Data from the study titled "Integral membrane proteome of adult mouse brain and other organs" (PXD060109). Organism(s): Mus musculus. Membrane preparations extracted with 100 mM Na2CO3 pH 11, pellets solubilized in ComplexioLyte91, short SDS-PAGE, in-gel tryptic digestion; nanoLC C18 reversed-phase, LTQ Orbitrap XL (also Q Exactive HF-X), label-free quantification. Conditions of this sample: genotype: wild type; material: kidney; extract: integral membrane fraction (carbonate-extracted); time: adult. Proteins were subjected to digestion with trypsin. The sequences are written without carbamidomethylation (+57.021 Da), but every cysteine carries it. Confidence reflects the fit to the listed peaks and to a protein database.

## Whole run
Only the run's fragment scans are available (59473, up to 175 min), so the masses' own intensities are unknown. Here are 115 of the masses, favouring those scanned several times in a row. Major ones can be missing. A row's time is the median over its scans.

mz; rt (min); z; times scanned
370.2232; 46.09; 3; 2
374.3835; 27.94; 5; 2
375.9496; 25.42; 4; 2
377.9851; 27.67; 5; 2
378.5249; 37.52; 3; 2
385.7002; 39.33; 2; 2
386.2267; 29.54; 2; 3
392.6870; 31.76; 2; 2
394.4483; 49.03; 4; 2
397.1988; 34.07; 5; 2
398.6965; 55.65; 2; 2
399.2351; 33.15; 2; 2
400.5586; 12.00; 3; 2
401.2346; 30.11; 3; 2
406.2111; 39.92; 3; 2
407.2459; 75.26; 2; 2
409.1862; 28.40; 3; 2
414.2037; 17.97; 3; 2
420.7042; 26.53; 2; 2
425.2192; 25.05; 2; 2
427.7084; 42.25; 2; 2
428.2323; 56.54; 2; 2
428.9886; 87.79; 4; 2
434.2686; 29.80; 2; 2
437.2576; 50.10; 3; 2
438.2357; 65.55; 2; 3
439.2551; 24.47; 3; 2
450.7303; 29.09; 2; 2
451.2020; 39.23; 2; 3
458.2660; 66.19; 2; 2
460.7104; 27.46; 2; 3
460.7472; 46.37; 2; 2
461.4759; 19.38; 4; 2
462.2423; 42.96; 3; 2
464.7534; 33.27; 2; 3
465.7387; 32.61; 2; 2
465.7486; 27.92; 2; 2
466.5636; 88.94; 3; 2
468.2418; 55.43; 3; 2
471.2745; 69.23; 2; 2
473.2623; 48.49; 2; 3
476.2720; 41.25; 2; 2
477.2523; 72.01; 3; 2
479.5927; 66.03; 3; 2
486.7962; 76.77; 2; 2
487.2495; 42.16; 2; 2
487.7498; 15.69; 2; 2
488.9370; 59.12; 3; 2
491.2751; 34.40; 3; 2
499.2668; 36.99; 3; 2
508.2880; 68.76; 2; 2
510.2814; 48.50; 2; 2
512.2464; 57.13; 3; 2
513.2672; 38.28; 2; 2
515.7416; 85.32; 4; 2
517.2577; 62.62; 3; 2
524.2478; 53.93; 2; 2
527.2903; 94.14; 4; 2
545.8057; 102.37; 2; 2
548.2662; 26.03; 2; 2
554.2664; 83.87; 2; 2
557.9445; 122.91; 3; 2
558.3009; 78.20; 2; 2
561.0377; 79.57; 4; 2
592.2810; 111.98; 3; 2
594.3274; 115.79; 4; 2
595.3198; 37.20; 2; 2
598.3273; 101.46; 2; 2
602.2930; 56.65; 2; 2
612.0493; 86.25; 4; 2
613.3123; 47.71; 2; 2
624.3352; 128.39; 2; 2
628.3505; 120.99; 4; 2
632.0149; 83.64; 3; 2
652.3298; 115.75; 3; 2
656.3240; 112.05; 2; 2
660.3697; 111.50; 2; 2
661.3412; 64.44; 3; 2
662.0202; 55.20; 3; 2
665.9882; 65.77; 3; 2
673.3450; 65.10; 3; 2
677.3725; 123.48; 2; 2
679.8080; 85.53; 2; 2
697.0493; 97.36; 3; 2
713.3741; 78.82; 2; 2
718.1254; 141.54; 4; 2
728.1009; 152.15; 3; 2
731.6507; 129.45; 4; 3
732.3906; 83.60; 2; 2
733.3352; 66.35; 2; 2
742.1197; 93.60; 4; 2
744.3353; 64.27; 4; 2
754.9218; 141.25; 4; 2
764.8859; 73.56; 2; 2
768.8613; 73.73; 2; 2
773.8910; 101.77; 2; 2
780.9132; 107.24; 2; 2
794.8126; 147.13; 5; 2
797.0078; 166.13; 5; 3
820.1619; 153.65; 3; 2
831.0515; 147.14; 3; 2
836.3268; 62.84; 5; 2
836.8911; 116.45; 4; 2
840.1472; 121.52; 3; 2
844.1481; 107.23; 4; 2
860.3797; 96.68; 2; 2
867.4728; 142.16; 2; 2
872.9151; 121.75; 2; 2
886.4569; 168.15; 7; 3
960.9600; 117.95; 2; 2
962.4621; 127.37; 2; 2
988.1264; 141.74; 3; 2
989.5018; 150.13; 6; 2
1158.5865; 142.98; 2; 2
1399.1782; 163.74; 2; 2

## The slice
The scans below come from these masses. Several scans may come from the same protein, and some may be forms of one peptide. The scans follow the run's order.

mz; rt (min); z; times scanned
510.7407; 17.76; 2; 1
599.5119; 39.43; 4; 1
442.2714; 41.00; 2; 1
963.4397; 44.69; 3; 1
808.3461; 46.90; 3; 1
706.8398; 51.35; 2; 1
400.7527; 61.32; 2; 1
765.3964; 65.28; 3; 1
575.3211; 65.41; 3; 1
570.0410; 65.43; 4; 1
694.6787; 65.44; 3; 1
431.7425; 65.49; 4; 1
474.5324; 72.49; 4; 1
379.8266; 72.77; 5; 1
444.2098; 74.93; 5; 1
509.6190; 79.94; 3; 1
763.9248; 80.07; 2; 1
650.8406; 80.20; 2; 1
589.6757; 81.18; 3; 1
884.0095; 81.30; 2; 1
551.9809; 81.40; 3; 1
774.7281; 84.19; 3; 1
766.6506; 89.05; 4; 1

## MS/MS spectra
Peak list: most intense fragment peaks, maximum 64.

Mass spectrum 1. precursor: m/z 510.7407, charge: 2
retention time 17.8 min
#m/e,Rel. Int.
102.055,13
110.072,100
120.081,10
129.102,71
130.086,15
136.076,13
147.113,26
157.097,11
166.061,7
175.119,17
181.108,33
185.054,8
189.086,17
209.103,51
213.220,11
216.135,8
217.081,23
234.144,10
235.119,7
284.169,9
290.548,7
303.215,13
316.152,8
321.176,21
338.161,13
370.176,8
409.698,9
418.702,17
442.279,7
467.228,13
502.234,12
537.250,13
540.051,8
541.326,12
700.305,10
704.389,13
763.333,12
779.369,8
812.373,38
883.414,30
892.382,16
Top hit: HAFQTDSSK
Estimated probability: 99%
Assigned peaks:
110.072  H immonium
120.081  F immonium
129.102  y1-H2O+
130.086  y1-NH3+
147.113  y1+
181.108  a2+
189.086  int. TD-CO
209.103  b2+
216.135  y2-H2O+
217.081  int. TD
234.144  y2+
321.176  y3+
338.161  b3-H2O+
537.250  y5+
700.305  b6+
812.373  y7+
883.414  y8+

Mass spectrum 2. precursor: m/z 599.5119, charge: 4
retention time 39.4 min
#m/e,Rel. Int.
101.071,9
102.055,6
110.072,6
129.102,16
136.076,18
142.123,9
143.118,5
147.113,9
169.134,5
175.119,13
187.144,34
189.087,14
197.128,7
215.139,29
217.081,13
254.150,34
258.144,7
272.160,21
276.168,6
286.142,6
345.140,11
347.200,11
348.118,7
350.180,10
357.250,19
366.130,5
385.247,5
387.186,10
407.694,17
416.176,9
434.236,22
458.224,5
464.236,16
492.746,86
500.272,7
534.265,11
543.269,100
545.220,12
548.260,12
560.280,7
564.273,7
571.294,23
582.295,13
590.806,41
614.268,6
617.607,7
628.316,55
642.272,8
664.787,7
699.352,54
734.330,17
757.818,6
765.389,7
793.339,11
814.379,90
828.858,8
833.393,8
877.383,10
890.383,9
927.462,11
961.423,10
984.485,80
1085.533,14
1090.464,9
Top hit: SEQAEPPAAADTHEAGDQNEAEK
Estimated probability: 99%
Assigned peaks:
101.071  Q immonium
102.055  E immonium
110.072  H immonium
129.102  y1-H2O+
147.113  y1+
189.087  a2+
217.081  b2+
258.144  y2-H2O+
345.140  b3+
416.176  b4+
458.224  y4-H2O+
545.220  b5+
614.268  y11++
617.607  y18+++
642.272  b6+
664.787  y12++
757.818  y14++
793.339  y15++
828.858  y16++
877.383  y17++
890.383  y8+
961.423  y9+
1090.464  y10+
Further peaks fit a co-eluting peptide: LTGLDAGHSATR (2+, m/z 599.81): y1+ 175.119, b2+ 215.139, b3+ 272.160, y2+ 276.168, b4+ 385.247, y4+ 434.236, b5+ 500.272, y5+ 571.294, y6+ 628.316, y7+ 699.352, b8+ 765.389, y8+ 814.379, y9+ 927.462, y10+ 984.485, y11+ 1085.533

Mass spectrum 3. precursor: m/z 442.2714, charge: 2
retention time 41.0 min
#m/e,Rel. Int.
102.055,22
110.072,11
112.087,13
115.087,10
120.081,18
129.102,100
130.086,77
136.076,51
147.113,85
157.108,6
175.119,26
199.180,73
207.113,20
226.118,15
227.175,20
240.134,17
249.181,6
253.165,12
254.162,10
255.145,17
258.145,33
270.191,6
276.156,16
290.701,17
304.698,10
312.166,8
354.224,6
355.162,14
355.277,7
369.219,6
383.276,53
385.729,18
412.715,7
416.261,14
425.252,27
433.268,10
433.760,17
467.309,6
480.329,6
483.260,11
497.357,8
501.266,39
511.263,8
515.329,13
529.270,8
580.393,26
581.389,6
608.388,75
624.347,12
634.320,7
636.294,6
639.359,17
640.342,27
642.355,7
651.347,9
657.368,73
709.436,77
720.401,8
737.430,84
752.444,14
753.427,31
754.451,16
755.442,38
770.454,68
Top hit: LLRPQEK
Estimated probability: 99%
Assigned peaks:
102.055  E immonium
112.087  R-NH3 immonium
129.102  y1-H2O+
130.086  y1-NH3+
147.113  y1+
199.180  a2+
226.118  int. PQ
227.175  b2+
254.162  int. RP
258.145  y2-H2O+
270.191  int. LR
276.156  y2+
304.698  b5++
355.162  int. PQE
369.219  b6++
383.276  b3+
385.729  y6++
433.268  precursor-H2O++
433.760  precursor-NH3++
480.329  b4+
483.260  y4-H2O+
501.266  y4+
511.263  int. RPQE
580.393  a5+
608.388  b5+
639.359  y5-H2O+
640.342  y5-NH3+
657.368  y5+
709.436  a6+
720.401  b6-NH3+
737.430  b6+
752.444  y6-H2O+
753.427  y6-NH3+
770.454  y6+

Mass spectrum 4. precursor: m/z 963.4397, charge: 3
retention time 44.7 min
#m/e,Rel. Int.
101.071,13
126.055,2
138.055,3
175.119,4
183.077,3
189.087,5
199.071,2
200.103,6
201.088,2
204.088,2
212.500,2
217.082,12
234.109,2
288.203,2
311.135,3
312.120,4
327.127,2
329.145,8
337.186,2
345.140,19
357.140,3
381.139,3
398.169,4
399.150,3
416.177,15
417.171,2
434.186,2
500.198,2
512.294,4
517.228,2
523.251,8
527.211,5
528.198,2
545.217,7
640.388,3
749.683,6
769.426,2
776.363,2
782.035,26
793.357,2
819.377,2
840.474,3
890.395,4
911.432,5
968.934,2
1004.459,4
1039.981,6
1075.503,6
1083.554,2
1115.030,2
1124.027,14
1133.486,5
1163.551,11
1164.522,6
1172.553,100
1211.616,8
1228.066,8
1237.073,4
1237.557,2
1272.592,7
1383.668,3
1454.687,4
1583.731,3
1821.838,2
Against scan 2, this peptide measures about 493.28 Da heavier. Recurring here: that scan's b2+, b3+, b4+ and b5+. Shifted by that mass, divided by the ion's charge: that scan's y1+ to 640.388 (y5+ here), y8+ to 1383.668 (y12+ here), y9+ to 1454.687 (y13+ here), y10+ to 1583.731 (y14+ here), y12++ to 911.432 (y16++ here).
Top hit: SEQAEPPAAADTHEAGDQNEAEKSHLR
Estimated probability: 99%
Assigned peaks:
101.071  Q immonium
175.119  y1+
183.077  int. AE-H2O
189.087  a2+
199.071  b2-H2O+
200.103  int. QA
201.088  int. AE
217.082  b2+
288.203  y2+
311.135  int. EQA-H2O
327.127  b3-H2O+
329.145  int. EQA
337.186  int. PPAA
345.140  b3+
398.169  b4-H2O+
399.150  b4-NH3+
416.177  b4+
512.294  y4+
517.228  a5+
523.251  int. PPAAAD
527.211  b5-H2O+
528.198  b5-NH3+
545.217  b5+
640.388  y5+
769.426  y6+
840.474  y7+
911.432  y16++
968.934  y17++
1004.459  y18++
1039.981  y19++
1075.503  y20++
1083.554  y9+
1115.030  y21-H2O++
1124.027  y21++
1163.551  y22-H2O++
1172.553  y22++
1211.616  y10+
1228.066  y23-H2O++
1237.073  y23++
1272.592  y24++
1383.668  y12+
1454.687  y13+
1583.731  y14+
1821.838  y16+

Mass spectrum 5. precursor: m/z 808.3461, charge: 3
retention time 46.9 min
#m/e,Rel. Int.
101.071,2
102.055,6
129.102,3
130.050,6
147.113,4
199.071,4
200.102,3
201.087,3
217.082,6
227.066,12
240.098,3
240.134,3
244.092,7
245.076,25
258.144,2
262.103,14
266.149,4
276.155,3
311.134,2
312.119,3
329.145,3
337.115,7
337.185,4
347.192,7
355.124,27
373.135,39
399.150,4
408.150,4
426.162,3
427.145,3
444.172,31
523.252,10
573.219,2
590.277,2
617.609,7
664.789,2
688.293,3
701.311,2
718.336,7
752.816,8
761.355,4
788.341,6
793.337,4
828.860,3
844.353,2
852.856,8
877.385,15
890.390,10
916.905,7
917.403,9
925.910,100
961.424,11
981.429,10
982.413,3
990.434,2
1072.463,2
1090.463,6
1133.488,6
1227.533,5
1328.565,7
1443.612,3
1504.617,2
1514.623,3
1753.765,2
Against scan 2, the neutral mass is about 28.00 Da heavier. The peaks in common include scan 2's y1+, y8+, y9+, y10+, y12++, y15++, y16++ and y17++. Shifted by that mass: that scan's b2+ to 245.076, b3+ to 373.135, b4+ to 444.172, b5+ to 573.219.
Top hit: [Formyl]-SEQAEPPAAADTHEAGDQNEAEK
Estimated probability: 80%
Not ruled out: anything else (20%)
Assigned peaks:
101.071  Q immonium
102.055  E immonium
129.102  y1-H2O+
147.113  y1+
200.102  int. QA
201.087  int. AE
217.082  a2+
227.066  b2-H2O+
240.134  int. PAA
244.092  int. DQ
245.076  b2+
258.144  y2-H2O+
266.149  int. PPA
276.155  y2+
311.134  int. EQA-H2O
329.145  int. EQA
337.185  int. PPAA
347.192  y3+
355.124  b3-H2O+
373.135  b3+
426.162  b4-H2O+
427.145  b4-NH3+
444.172  b4+
523.252  int. PPAAAD
573.219  b5+
590.277  y5+
664.789  y12++
701.311  y6-NH3+
718.336  y6+
793.337  y15++
828.860  y16++
844.353  b17-H2O++
877.385  y17++
890.390  y8+
916.905  y18-H2O++
917.403  y18-NH3++
925.910  y18++
961.424  y9+
981.429  y19-H2O++
990.434  y19++
1072.463  y10-H2O+
1090.463  y10+
1227.533  y11+
1328.565  y12+
1443.612  y13+
1514.623  y14+
1753.765  y17+

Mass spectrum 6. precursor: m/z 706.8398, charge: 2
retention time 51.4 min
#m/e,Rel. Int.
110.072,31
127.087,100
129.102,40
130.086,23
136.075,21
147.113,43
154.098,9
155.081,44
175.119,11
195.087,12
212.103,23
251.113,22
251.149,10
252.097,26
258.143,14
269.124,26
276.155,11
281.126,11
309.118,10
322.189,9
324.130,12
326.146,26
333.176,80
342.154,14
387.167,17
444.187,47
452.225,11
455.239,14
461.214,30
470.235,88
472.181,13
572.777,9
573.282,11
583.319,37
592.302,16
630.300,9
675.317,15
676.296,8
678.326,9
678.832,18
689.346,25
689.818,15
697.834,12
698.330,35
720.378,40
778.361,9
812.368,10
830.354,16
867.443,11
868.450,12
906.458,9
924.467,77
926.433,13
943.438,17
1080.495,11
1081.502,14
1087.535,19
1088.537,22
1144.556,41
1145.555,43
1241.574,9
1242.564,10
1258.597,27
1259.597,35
Top hit: GPNGYGFHLHGEK
Estimated probability: 99%
Assigned peaks:
110.072  H immonium
127.087  a2+
129.102  y1-H2O+
130.086  y1-NH3+
136.075  Y immonium
147.113  y1+
155.081  b2+
195.087  int. HG
212.103  int. PN
251.113  b3-H2O+
251.149  int. HL
252.097  b3-NH3+
258.143  y2-H2O+
269.124  b3+
276.155  y2+
309.118  b4-NH3+
324.130  int. HGE
326.146  b4+
333.176  y3+
342.154  int. GFH
452.225  y4-H2O+
455.239  int. GFHL
470.235  y4+
472.181  b5-NH3+
572.777  y10++
573.282  y10++ iso1
583.319  y5+
678.326  y12++
697.834  precursor-H2O++
698.330  precursor-NH3++
720.378  y6+
830.354  b8+
867.443  y7+
868.450  y7+ iso1
906.458  y8-H2O+
924.467  y8+
943.438  b9+
1080.495  b10+
1081.502  b10+ iso1
1087.535  y9+
1088.537  y9+ iso1
1144.556  y10+
1145.555  y10+ iso1
1241.574  y11-NH3+
1258.597  y11+
1259.597  y11+ iso1

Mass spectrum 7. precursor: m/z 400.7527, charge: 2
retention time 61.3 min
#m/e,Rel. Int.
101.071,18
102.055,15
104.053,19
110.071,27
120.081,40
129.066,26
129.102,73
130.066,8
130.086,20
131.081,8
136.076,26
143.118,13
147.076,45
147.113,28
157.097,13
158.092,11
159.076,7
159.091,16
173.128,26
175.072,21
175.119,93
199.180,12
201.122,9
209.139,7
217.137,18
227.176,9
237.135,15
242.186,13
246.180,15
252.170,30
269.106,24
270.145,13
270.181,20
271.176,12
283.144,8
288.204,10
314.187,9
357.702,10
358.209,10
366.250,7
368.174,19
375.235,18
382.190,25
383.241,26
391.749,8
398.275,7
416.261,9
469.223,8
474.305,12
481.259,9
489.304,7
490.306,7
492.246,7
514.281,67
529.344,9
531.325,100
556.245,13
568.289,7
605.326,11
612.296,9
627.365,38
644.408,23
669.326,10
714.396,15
Top hit: [Formyl]-KLGVSIR
Estimated probability: 85%
Not ruled out: K[Formyl]LGVSIR (5%)
Assigned peaks for the leading candidate:
129.102  a1+
157.097  b1+
158.092  y1-NH3+
175.119  y1+
242.186  a2+
252.170  b2-H2O+
270.181  b2+
271.176  y2-NH3+
288.204  y2+
358.209  y3-NH3+
375.235  y3+
391.749  precursor-H2O++
474.305  y4+
531.325  y5+
644.408  y6+

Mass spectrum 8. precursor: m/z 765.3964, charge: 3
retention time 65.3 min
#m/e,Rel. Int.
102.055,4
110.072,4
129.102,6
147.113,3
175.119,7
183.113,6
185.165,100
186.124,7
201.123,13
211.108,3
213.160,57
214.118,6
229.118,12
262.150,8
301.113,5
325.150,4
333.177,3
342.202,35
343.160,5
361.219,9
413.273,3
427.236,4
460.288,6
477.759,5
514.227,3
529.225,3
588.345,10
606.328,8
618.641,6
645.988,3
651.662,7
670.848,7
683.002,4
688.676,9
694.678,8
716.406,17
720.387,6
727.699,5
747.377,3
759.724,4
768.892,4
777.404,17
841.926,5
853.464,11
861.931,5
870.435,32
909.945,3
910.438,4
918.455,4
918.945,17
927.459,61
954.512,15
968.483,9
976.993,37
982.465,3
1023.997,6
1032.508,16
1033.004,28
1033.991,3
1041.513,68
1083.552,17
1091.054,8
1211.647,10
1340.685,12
Top hit: LVEVNGENVEKETHQQVVSR
Estimated probability: 99%
Assigned peaks:
102.055  E immonium
110.072  H immonium
175.119  y1+
185.165  a2+
186.124  int. VN-CO
201.123  int. VE-CO
211.108  int. VE-H2O
213.160  b2+
214.118  int. VN
229.118  int. VE
262.150  y2+
301.113  int. NGE
325.150  int. EVN-H2O
342.202  b3+
343.160  int. EVN
361.219  y3+
427.236  y7++
460.288  y4+
477.759  y8++
588.345  y5+
651.662  y17+++
694.678  y18+++
716.406  y6+
720.387  y12++
727.699  y19+++
759.724  precursor-NH3+++
768.892  y13-NH3++
777.404  y13++
841.926  y14++
853.464  y7+
861.931  y15-NH3++
870.435  y15++
918.455  y16-H2O++
918.945  y16-NH3++
927.459  y16++
954.512  y8+
968.483  y17-NH3++
976.993  y17++
1032.508  y18-H2O++
1033.004  y18-NH3++
1041.513  y18++
1091.054  y19++

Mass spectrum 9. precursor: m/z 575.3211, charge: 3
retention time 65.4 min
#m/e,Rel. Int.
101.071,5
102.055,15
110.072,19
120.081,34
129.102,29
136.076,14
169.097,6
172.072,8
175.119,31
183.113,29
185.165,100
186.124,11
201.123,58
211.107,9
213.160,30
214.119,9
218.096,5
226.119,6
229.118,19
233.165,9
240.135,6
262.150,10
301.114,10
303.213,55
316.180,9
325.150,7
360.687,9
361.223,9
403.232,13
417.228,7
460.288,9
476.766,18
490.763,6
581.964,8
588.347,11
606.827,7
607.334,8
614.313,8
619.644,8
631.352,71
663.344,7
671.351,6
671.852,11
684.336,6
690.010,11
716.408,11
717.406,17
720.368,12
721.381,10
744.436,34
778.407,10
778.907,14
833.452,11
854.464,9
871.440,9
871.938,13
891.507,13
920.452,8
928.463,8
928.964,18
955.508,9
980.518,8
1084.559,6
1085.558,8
Top hit: KDPKHGLGFQIIGGEK
Estimated probability: 60%
Not ruled out: anything else (40%)
Assigned peaks:
110.072  H immonium
120.081  F immonium
129.102  y1-H2O+
226.119  b2-H2O+
417.228  b8++
490.763  b9++
663.344  b6+
833.452  b8+
980.518  b9+

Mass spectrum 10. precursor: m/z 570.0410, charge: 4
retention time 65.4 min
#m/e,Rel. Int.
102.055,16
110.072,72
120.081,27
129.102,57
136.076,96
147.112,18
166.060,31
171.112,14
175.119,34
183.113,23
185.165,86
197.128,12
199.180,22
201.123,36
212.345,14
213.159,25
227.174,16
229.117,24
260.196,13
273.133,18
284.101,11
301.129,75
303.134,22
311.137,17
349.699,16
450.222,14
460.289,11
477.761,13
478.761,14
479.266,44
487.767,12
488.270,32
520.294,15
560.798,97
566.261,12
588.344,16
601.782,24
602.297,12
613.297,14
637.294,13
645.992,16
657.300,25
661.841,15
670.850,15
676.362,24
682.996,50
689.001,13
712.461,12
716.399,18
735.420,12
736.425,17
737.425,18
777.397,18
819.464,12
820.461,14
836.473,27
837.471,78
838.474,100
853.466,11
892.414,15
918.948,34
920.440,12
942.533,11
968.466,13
Compared with scan 8, this peptide measures about 17.03 Da lighter. The peaks in common include that scan's b2+, y1+, y4+, y5+, y6+, y7+, y8++ and y13++. Moved by the same mass, divided by the ion's charge: that scan's y16++ to 918.948, y17++ to 968.466, y17+++ to 645.992, y18+++ to 689.001.
Top hit: LVEVN[Ammonia-loss]GENVEKETHQQVVSR
Estimated probability: 55%
Not ruled out: LVEVNGEN[Ammonia-loss]VEKETHQQVVSR (15%); anything else (30%)
Assigned peaks for the leading candidate:
102.055  E immonium
110.072  H immonium
175.119  y1+
185.165  a2+
213.159  b2+
349.699  y6-H2O++
460.289  y4+
477.761  y8++
588.344  y5+
645.992  y17+++
661.841  y11-H2O++
670.850  y11++
689.001  y18+++
716.399  y6+
777.397  y13++
853.466  y7+
918.948  y16++
920.440  b9-NH3+
968.466  y17++

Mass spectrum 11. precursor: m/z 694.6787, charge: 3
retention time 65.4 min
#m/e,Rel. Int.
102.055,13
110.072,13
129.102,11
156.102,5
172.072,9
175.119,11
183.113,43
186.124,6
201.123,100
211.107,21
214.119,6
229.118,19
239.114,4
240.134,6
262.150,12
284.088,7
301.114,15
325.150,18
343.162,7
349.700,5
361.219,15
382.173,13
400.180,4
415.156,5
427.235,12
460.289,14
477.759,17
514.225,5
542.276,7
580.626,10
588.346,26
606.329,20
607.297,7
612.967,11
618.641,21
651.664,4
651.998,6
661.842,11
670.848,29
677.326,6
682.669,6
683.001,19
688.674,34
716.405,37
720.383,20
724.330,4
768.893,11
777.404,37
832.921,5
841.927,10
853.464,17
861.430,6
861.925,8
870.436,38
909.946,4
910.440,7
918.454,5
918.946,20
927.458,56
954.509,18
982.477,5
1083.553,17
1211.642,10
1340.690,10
Compared with scan 8, this peptide measures about 212.15 Da lighter. The peaks in common include scan 8's y8+, y8++, y12++, y13++, y14++, y15++, y16++ and y17+++.
Top hit: EVNGENVEKETHQQVVSR
Estimated probability: 99%
Assigned peaks:
102.055  a1+
110.072  H immonium
172.072  int. NG
175.119  y1+
186.124  int. VN-CO
201.123  a2+
211.107  b2-H2O+
214.119  int. VN
229.118  b2+
239.114  int. TH
262.150  y2+
301.114  int. NGE
325.150  b3-H2O+
343.162  b3+
349.700  y6-H2O++
361.219  y3+
382.173  b4-H2O+
400.180  b4+
415.156  int. NGEN
427.235  y7++
460.289  y4+
477.759  y8++
542.276  y9++
580.626  y15+++
588.346  y5+
606.329  y10++
618.641  y16+++
651.664  y17+++
651.998  y17+++ iso1
661.842  y11-H2O++
670.848  y11++
688.674  precursor-H2O+++
716.405  y6+
720.383  y12++
724.330  b7-H2O+
768.893  y13-NH3++
777.404  y13++
832.921  y14-H2O++
841.927  y14++
853.464  y7+
861.430  y15-H2O++
861.925  y15-NH3++
870.436  y15++
918.454  y16-H2O++
918.946  y16-NH3++
927.458  y16++
954.509  y8+
1083.553  y9+
1211.642  y10+
1340.690  y11+

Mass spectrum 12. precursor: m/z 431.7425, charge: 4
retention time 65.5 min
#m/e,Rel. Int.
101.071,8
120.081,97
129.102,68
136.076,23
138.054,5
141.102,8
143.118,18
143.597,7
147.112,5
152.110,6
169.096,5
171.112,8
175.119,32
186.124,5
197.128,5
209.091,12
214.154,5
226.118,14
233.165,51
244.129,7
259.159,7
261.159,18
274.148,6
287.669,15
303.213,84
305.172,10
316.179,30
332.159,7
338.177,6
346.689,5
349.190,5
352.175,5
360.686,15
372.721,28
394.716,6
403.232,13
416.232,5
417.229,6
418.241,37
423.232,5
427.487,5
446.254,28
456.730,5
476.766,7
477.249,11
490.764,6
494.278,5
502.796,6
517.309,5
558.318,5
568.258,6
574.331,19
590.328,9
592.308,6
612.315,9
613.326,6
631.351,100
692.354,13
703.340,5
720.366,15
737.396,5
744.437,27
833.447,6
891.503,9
Top hit: KDPKHGLGFQIIGGEK
Estimated probability: 75%
Not ruled out: anything else (25%)
Assigned peaks:
101.071  Q immonium
120.081  F immonium
129.102  y1-H2O+
147.112  y1+
226.118  b2-H2O+
244.129  b2+
372.721  y7++
417.229  b8++
427.487  precursor-NH3++++
446.254  y8++
490.764  b9++
494.278  y14+++
744.437  y7+
833.447  b8+
891.503  y8+

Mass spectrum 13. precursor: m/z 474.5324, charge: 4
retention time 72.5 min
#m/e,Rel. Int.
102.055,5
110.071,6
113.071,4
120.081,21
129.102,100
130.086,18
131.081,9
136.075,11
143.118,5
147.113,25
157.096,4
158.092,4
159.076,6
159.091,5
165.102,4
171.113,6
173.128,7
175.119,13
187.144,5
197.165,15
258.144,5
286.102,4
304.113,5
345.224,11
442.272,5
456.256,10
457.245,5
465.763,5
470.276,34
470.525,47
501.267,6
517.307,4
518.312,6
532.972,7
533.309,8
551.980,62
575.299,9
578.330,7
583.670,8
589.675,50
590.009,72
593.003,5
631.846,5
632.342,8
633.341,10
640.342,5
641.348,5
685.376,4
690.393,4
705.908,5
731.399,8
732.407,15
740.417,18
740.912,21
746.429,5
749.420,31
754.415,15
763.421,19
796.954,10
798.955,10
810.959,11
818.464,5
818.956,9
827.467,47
Top hit: KLGVSIREELLRPQEK
Estimated probability: 99%
Assigned peaks:
102.055  E immonium
129.102  y1-H2O+
130.086  y1-NH3+
143.118  int. LG-CO
147.113  y1+
157.096  int. GV
171.113  int. LG
258.144  y2-H2O+
442.272  b8++
470.276  precursor-NH3++++
470.525  precursor-NH3++++ iso1
501.267  y4+
532.972  y13+++
533.309  y13+++ iso1
551.980  y14+++
583.670  b15+++
589.675  y15+++
590.009  y15+++ iso1
640.342  y5-NH3+
705.908  y11++
740.417  y12-H2O++
740.912  y12-NH3++
749.420  y12++
798.955  y13++
818.464  y14-H2O++
818.956  y14-NH3++
827.467  y14++

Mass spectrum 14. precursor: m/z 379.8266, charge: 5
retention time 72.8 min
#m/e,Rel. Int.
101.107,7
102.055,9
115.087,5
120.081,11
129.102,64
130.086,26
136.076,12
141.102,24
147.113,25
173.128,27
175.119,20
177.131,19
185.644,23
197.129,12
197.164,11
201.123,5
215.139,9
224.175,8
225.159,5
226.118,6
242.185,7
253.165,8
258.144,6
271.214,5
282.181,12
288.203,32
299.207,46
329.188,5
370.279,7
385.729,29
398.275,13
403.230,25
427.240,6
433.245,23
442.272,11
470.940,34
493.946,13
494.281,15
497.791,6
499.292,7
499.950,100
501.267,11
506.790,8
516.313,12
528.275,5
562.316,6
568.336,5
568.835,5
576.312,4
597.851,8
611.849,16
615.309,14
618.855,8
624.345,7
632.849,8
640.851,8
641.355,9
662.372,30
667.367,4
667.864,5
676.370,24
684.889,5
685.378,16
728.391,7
Same neutral mass as scan 13, at another charge and at about the same time. The peaks in common include scan 13's b8++, y1+ and y4+.
Top hit: KLGVSIREELLRPQEK
Estimated probability: 99%
Assigned peaks:
101.107  a1+
102.055  E immonium
129.102  y1-H2O+
130.086  y1-NH3+
141.102  b3-H2O++
147.113  y1+
173.128  int. SI-CO
201.123  int. SI
224.175  b2-H2O+
225.159  b2-NH3+
226.118  int. PQ
242.185  b2+
258.144  y2-H2O+
271.214  a3+
282.181  b3-NH3+
299.207  b3+
329.188  y5++
370.279  a4+
385.729  y6++
398.275  b4+
433.245  y10+++
442.272  b8++
470.940  y11+++
497.791  b9-H2O++
499.950  y12+++
501.267  y4+
506.790  b9++
528.275  int. IREE
640.851  y10-NH3++
641.355  y10-NH3++ iso1

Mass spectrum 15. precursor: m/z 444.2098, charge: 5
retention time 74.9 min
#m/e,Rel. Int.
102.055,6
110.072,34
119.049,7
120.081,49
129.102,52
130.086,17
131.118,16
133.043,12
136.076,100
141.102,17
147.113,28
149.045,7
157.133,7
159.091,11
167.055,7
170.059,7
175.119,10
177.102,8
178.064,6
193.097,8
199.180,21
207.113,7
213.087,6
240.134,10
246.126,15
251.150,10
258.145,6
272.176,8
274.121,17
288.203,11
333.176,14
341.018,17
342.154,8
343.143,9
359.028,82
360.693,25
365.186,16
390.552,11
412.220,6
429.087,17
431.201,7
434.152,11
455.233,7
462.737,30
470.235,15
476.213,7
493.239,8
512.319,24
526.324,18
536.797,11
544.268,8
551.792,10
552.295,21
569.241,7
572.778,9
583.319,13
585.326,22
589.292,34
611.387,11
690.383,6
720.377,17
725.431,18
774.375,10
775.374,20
Against scan 6, this peptide measures about 804.35 Da heavier. Recurring here: scan 6's y1+, y3+, y4+, y5+, y6+ and y10++.
Top hit: LCCLEKGPN[Deamidated]GYGFHLHGEK
Estimated probability: 95%
Assigned peaks:
102.055  E immonium
110.072  H immonium
120.081  F immonium
129.102  y1-H2O+
130.086  y1-NH3+
133.043  C(cam) immonium
136.076  Y immonium
147.113  y1+
246.126  a2+
258.145  y2-H2O+
274.121  b2+
333.176  y3+
342.154  int. GFH
360.693  y6++
412.220  int. EKGP
431.201  b7++
434.152  b3+
462.737  y8++
470.235  y4+
544.268  y9++
572.778  y10++
583.319  y5+
720.377  y6+

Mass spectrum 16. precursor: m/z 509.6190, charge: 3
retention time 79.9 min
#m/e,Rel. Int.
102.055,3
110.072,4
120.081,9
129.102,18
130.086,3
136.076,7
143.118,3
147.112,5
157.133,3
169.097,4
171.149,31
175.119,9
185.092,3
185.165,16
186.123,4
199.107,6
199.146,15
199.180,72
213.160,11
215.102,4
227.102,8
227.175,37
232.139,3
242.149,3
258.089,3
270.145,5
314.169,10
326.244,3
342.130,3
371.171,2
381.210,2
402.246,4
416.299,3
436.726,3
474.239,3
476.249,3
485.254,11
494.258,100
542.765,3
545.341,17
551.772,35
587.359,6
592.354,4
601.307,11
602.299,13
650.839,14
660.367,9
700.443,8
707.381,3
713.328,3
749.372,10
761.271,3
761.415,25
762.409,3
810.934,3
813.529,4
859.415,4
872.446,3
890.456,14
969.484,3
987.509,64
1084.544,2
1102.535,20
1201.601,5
Top hit: LLVVDPETDERLK
Estimated probability: 99%
Assigned peaks:
102.055  E immonium
129.102  y1-H2O+
130.086  y1-NH3+
147.112  y1+
185.165  int. LV-CO
199.107  int. PE-CO
199.180  a2+
213.160  int. LV
215.102  int. VD
227.102  int. PE
227.175  b2+
314.169  int. VVD
326.244  b3+
342.130  int. DPE
381.210  y6++
416.299  y3+
436.726  y7-H2O++
485.254  y8-H2O++
494.258  y8++
542.765  y9-H2O++
545.341  y4+
551.772  y9++
601.307  y10++
650.839  y11++
660.367  y5+
707.381  y12++
761.415  y6+
872.446  y7-H2O+
890.456  y7+
987.509  y8+
1102.535  y9+
1201.601  y10+

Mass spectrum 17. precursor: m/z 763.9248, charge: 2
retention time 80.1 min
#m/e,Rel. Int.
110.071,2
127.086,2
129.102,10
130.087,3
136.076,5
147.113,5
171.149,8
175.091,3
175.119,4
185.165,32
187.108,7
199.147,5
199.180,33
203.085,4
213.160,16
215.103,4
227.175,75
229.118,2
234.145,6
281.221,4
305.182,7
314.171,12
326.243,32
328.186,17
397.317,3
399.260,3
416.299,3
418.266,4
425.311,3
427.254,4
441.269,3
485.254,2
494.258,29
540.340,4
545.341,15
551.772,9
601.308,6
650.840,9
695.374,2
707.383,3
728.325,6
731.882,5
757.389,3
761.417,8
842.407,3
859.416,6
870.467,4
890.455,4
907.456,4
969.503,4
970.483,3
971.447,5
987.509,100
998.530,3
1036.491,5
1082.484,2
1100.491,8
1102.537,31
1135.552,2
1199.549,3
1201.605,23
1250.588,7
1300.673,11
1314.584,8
The same neutral mass as scan 16, at another charge and at about the same time. Recurring here: that scan's y8+, y8++, y9+, y9++, y10+, y10++, y11++ and y12++.
Top hit: LLVVDPETDERLK
Estimated probability: 99%
Assigned peaks:
129.102  y1-H2O+
130.087  y1-NH3+
147.113  y1+
187.108  int. VD-CO
199.180  a2+
215.103  int. VD
227.175  b2+
314.171  int. VVD
326.243  b3+
397.317  a4+
416.299  y3+
425.311  b4+
485.254  y8-H2O++
494.258  y8++
540.340  b5+
545.341  y4+
551.772  y9++
601.308  y10++
650.840  y11++
707.383  y12++
728.325  int. PETDER
761.417  y6+
890.455  y7+
969.503  y8-H2O+
970.483  y8-NH3+
987.509  y8+
1102.537  y9+
1201.605  y10+
1300.673  y11+
Further peaks fit a co-eluting peptide: LVDVEEM[Oxidation]NYLASK (2+, m/z 763.87): b2+ 213.160, y2+ 234.145, y3+ 305.182, b3+ 328.186, y4+ 418.266, b4+ 427.254, y6+ 695.374, y7+ 842.407, y8+ 971.447, y9+ 1100.491, y11+ 1314.584

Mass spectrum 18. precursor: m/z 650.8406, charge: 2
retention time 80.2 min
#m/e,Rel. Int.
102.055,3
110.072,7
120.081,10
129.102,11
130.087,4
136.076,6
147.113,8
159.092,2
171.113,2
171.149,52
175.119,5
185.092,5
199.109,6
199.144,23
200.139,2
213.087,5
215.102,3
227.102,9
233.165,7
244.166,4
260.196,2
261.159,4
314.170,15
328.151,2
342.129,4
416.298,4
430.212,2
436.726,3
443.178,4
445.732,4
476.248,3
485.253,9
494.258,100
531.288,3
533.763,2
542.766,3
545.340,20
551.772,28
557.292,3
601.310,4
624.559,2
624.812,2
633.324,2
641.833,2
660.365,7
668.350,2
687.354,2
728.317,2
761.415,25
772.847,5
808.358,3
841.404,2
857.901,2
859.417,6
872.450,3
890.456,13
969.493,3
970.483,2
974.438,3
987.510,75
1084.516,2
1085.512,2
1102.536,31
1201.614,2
Relative to scan 17, the neutral mass is about 226.17 Da lighter. Shared peaks include scan 17's y6+, y7+, y8+, y8++, y9+, y9++, y10+ and y10++. Moved by the same mass: scan 17's b4+ to 199.144 (b2+ here), b5+ to 314.170 (b3+ here).
Top hit: VVDPETDERLK
Estimated probability: 99%
Assigned peaks:
102.055  E immonium
129.102  y1-H2O+
130.087  y1-NH3+
147.113  y1+
171.149  a2+
185.092  int. DP-CO
199.109  int. PE-CO
199.144  b2+
213.087  int. DP
215.102  int. VD
227.102  int. PE
260.196  y2+
314.170  b3+
328.151  int. PET
342.129  int. DPE
416.298  y3+
436.726  y7-H2O++
443.178  int. DPET
445.732  y7++
485.253  y8-H2O++
494.258  y8++
542.766  y9-H2O++
545.340  y4+
551.772  y9++
601.310  y10++
641.833  precursor-H2O++
660.365  y5+
728.317  int. PETDER
761.415  y6+
872.450  y7-H2O+
890.456  y7+
969.493  y8-H2O+
970.483  y8-NH3+
987.510  y8+
1084.516  y9-H2O+
1085.512  y9-NH3+
1102.536  y9+
1201.614  y10+

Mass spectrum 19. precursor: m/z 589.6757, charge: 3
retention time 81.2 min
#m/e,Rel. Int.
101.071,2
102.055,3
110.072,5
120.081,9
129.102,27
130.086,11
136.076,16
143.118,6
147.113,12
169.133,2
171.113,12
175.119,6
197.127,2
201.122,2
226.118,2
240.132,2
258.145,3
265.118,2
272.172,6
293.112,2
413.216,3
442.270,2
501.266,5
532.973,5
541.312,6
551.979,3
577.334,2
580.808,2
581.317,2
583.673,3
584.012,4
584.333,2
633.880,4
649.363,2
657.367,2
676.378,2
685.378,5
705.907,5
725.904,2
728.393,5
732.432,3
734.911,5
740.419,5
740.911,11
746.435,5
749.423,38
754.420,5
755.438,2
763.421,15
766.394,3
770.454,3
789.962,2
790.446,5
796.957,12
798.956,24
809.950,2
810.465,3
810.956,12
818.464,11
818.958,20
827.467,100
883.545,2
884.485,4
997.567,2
Against scan 14, the neutral mass is about 128.09 Da lighter. Recurring here: that scan's y1+ and y4+. Shifted by that mass: scan 14's b3+ to 171.113 (b2+ here).
Top hit: LGVSIREELLRPQEK
Estimated probability: 99%
Assigned peaks:
101.071  Q immonium
102.055  E immonium
129.102  y1-H2O+
130.086  y1-NH3+
143.118  a2+
147.113  y1+
171.113  b2+
201.122  int. SI
226.118  int. PQ
258.145  y2-H2O+
442.270  y7++
501.266  y4+
532.973  y13+++
551.979  y14+++
583.673  precursor-H2O+++
584.012  precursor-H2O+++ iso1
633.880  b11++
649.363  y10++
657.367  y5+
705.907  y11++
740.419  y12-H2O++
740.911  y12-NH3++
746.435  b13++
749.423  y12++
755.438  b7+
770.454  y6+
790.446  y13-NH3++
798.956  y13++
810.956  b14++
818.464  y14-H2O++
818.958  y14-NH3++
827.467  y14++
884.485  b8+
997.567  b9+

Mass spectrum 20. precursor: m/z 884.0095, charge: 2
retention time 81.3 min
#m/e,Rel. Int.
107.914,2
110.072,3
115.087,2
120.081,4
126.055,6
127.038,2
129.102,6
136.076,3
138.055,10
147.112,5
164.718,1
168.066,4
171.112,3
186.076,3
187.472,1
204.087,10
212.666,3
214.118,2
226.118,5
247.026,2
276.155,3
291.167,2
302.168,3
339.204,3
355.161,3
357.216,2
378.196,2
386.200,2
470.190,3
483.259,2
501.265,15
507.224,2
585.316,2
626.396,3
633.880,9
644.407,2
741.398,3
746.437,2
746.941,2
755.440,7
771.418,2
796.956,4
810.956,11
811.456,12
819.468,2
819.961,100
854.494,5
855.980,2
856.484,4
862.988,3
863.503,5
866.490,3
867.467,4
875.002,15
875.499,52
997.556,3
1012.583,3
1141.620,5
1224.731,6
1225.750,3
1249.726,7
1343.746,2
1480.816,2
Same neutral mass as scan 19, at another charge and at about the same time. The peaks in common include scan 19's b2+, b7+, b9+, b11++, b13++, b14++, y1+ and y4+.
Top hit: LGVSIREELLRPQEK
Estimated probability: 99%
Assigned peaks:
129.102  y1-H2O+
147.112  y1+
171.112  b2+
276.155  y2+
339.204  b4-H2O+
355.161  int. PQE
357.216  b4+
386.200  y3-H2O+
483.259  y4-H2O+
501.265  y4+
626.396  b6+
633.880  b11++
746.437  b13++
746.941  b13++ iso1
755.440  b7+
810.956  b14++
811.456  b14++ iso1
867.467  b8-NH3+
875.002  precursor-H2O++
875.499  precursor-NH3++
997.556  b9+
1012.583  y8+
1141.620  y9+
1249.726  b11-NH3+
1480.816  y12-NH3+

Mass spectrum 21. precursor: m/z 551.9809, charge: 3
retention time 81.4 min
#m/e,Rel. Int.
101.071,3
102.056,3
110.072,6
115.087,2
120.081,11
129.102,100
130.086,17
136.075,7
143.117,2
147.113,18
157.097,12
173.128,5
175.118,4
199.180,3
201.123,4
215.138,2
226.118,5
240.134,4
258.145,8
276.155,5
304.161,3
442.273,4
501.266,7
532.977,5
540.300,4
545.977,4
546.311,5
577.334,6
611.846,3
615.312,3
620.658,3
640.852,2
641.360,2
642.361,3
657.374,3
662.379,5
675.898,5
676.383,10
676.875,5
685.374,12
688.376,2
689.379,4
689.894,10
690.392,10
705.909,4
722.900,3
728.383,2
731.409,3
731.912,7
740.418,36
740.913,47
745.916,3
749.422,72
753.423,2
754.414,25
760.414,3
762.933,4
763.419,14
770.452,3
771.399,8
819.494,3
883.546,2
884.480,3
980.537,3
Against scan 20, this peptide measures about 113.08 Da lighter. Recurring here: that scan's y1+, y2+ and y4+. Moved by the same mass, divided by the ion's charge: that scan's b7+ to 642.361 (b6+ here), b9+ to 884.480 (b8+ here), b11++ to 577.334 (b10++ here), b13++ to 689.894 (b12++ here), b14++ to 754.414 (b13++ here).
Top hit: GVSIREELLRPQEK
Estimated probability: 99%
Assigned peaks:
101.071  Q immonium
102.056  E immonium
129.102  a2+
130.086  y1-NH3+
147.113  y1+
157.097  b2+
173.128  int. SI-CO
201.123  int. SI
226.118  b3-H2O+
258.145  y2-H2O+
276.155  y2+
442.273  y7++
501.266  y4+
532.977  y13+++
545.977  precursor-H2O+++
546.311  precursor-NH3+++
577.334  b10++
640.852  y10-NH3++
641.360  y10-NH3++ iso1
642.361  b6+
657.374  y5+
689.894  b12++
690.392  b12++ iso1
705.909  y11++
740.418  y12-H2O++
740.913  y12-NH3++
749.422  y12++
753.423  y6-NH3+
754.414  b13++
770.452  y6+
771.399  b7+
884.480  b8+
980.537  b9-NH3+

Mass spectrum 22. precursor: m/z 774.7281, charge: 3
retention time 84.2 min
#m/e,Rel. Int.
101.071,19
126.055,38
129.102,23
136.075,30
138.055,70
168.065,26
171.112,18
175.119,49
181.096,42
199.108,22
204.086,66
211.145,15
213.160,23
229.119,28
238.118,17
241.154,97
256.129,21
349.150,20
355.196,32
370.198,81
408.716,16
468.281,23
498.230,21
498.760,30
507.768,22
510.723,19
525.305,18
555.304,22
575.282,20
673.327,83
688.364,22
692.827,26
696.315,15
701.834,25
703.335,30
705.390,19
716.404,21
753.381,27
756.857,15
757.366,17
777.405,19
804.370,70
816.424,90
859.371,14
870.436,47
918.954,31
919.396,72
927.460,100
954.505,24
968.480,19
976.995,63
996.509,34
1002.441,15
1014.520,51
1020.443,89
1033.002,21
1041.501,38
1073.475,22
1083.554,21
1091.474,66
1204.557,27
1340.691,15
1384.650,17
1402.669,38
Against scan 8, the neutral mass is about 28.00 Da heavier. The peaks in common include that scan's y1+, y6+, y8+, y13++, y15++, y16++ and y17++. Moved by the same mass: scan 8's b2+ to 241.154, b3+ to 370.198.
Top hit: [Formyl]-LVEVNGENVEKETHQQVVSR
Estimated probability: 85%
Not ruled out: anything else (15%)
Assigned peaks:
101.071  Q immonium
175.119  y1+
213.160  a2+
241.154  b2+
370.198  b3+
716.404  y6+
777.405  y13++
870.436  y15++
927.460  y16++
954.505  y8+
968.480  y17-NH3++
976.995  y17++
1033.002  y18-NH3++
1083.554  y9+
1340.691  y11+

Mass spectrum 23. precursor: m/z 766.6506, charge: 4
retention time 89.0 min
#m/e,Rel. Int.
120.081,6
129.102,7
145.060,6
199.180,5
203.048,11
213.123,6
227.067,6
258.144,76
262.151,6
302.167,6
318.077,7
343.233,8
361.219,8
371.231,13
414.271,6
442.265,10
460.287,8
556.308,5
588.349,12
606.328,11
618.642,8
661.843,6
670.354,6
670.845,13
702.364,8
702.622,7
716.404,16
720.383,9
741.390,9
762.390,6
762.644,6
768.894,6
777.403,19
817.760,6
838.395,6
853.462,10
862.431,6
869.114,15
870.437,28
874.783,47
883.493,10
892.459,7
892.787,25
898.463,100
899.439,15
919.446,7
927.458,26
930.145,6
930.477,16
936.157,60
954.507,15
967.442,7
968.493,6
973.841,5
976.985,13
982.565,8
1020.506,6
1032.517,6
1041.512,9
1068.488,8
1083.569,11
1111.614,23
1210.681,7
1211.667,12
Against scan 8, this peptide measures about 769.41 Da heavier. Shared peaks include that scan's y7+, y8+, y12++, y13++, y15++, y16++, y17++ and y18++. Moved by the same mass: scan 8's b2+ to 982.565 (b10+ here), b3+ to 1111.614 (b11+ here).
Top hit: SGLLAGDRLVEVNGENVEKETHQQVVSR
Estimated probability: 99%
Assigned peaks:
145.060  b2+
258.144  b3+
262.151  y2+
343.233  a4+
361.219  y3+
371.231  b4+
414.271  a5+
442.265  b5+
460.287  y4+
556.308  b11++
588.349  y5+
606.328  y10++
618.642  y16+++
661.843  y11-H2O++
670.845  y11++
702.364  y25++++
716.404  y6+
720.383  y12++
762.390  precursor-NH3++++
762.644  precursor-NH3++++ iso1
768.894  y13-NH3++
777.403  y13++
853.462  y7+
870.437  y15++
874.783  y23+++
883.493  b9+
898.463  y24+++
927.458  y16++
936.157  y25+++
954.507  y8+
973.841  y26+++
976.985  y17++
982.565  b10+
1032.517  y18-H2O++
1041.512  y18++
1111.614  b11+
1210.681  b12+

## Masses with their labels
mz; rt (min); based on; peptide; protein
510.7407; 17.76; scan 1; HAFQTDSSK; Ptpn13
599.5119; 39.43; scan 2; SEQAEPPAAADTHEAGDQNEAEK; Nherf1
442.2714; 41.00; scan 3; LLRPQEK; Nherf1
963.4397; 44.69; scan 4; SEQAEPPAAADTHEAGDQNEAEKSHLR; Nherf1
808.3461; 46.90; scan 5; [Formyl]-SEQAEPPAAADTHEAGDQNEAEK (uncertain); Nherf1, if the peptide is right
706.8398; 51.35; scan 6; GPNGYGFHLHGEK; Nherf1
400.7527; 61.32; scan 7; [Formyl]-KLGVSIR (site uncertain); Nherf1
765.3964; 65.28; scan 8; LVEVNGENVEKETHQQVVSR; Nherf1
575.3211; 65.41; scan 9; KDPKHGLGFQIIGGEK (uncertain); Ptpn13, if the peptide is right
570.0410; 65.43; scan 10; LVEVN[Ammonia-loss]GENVEKETHQQVVSR (uncertain); Nherf1, if the peptide is right
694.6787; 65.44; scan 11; EVNGENVEKETHQQVVSR; Nherf1
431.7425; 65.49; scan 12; KDPKHGLGFQIIGGEK (uncertain); Ptpn13, if the peptide is right
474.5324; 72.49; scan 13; KLGVSIREELLRPQEK; Nherf1
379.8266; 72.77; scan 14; KLGVSIREELLRPQEK; Nherf1
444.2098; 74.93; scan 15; LCCLEKGPN[Deamidated]GYGFHLHGEK; Nherf1
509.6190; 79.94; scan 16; LLVVDPETDERLK; Nherf1
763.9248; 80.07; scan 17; LLVVDPETDERLK; Nherf1
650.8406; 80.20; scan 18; VVDPETDERLK; Nherf1
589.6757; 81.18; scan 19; LGVSIREELLRPQEK; Nherf1
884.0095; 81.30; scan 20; LGVSIREELLRPQEK; Nherf1
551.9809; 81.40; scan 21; GVSIREELLRPQEK; Nherf1
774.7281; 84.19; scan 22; [Formyl]-LVEVNGENVEKETHQQVVSR; Nherf1
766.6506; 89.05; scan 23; SGLLAGDRLVEVNGENVEKETHQQVVSR; Nherf1

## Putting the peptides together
- Scans 2, 3, 4, 6, 7, 8, 11, 13, 14, 15, 16, 17, 18, 19, 20, 21, 22 and 23: 14 peptides of Na(+)/H(+) exchange regulatory cofactor NHE-RF1 (Nherf1, P70441). These scans cover residues 14-32, 51-78 and 88-143 of its 355 residues. Scans 5 and 10 may belong here too.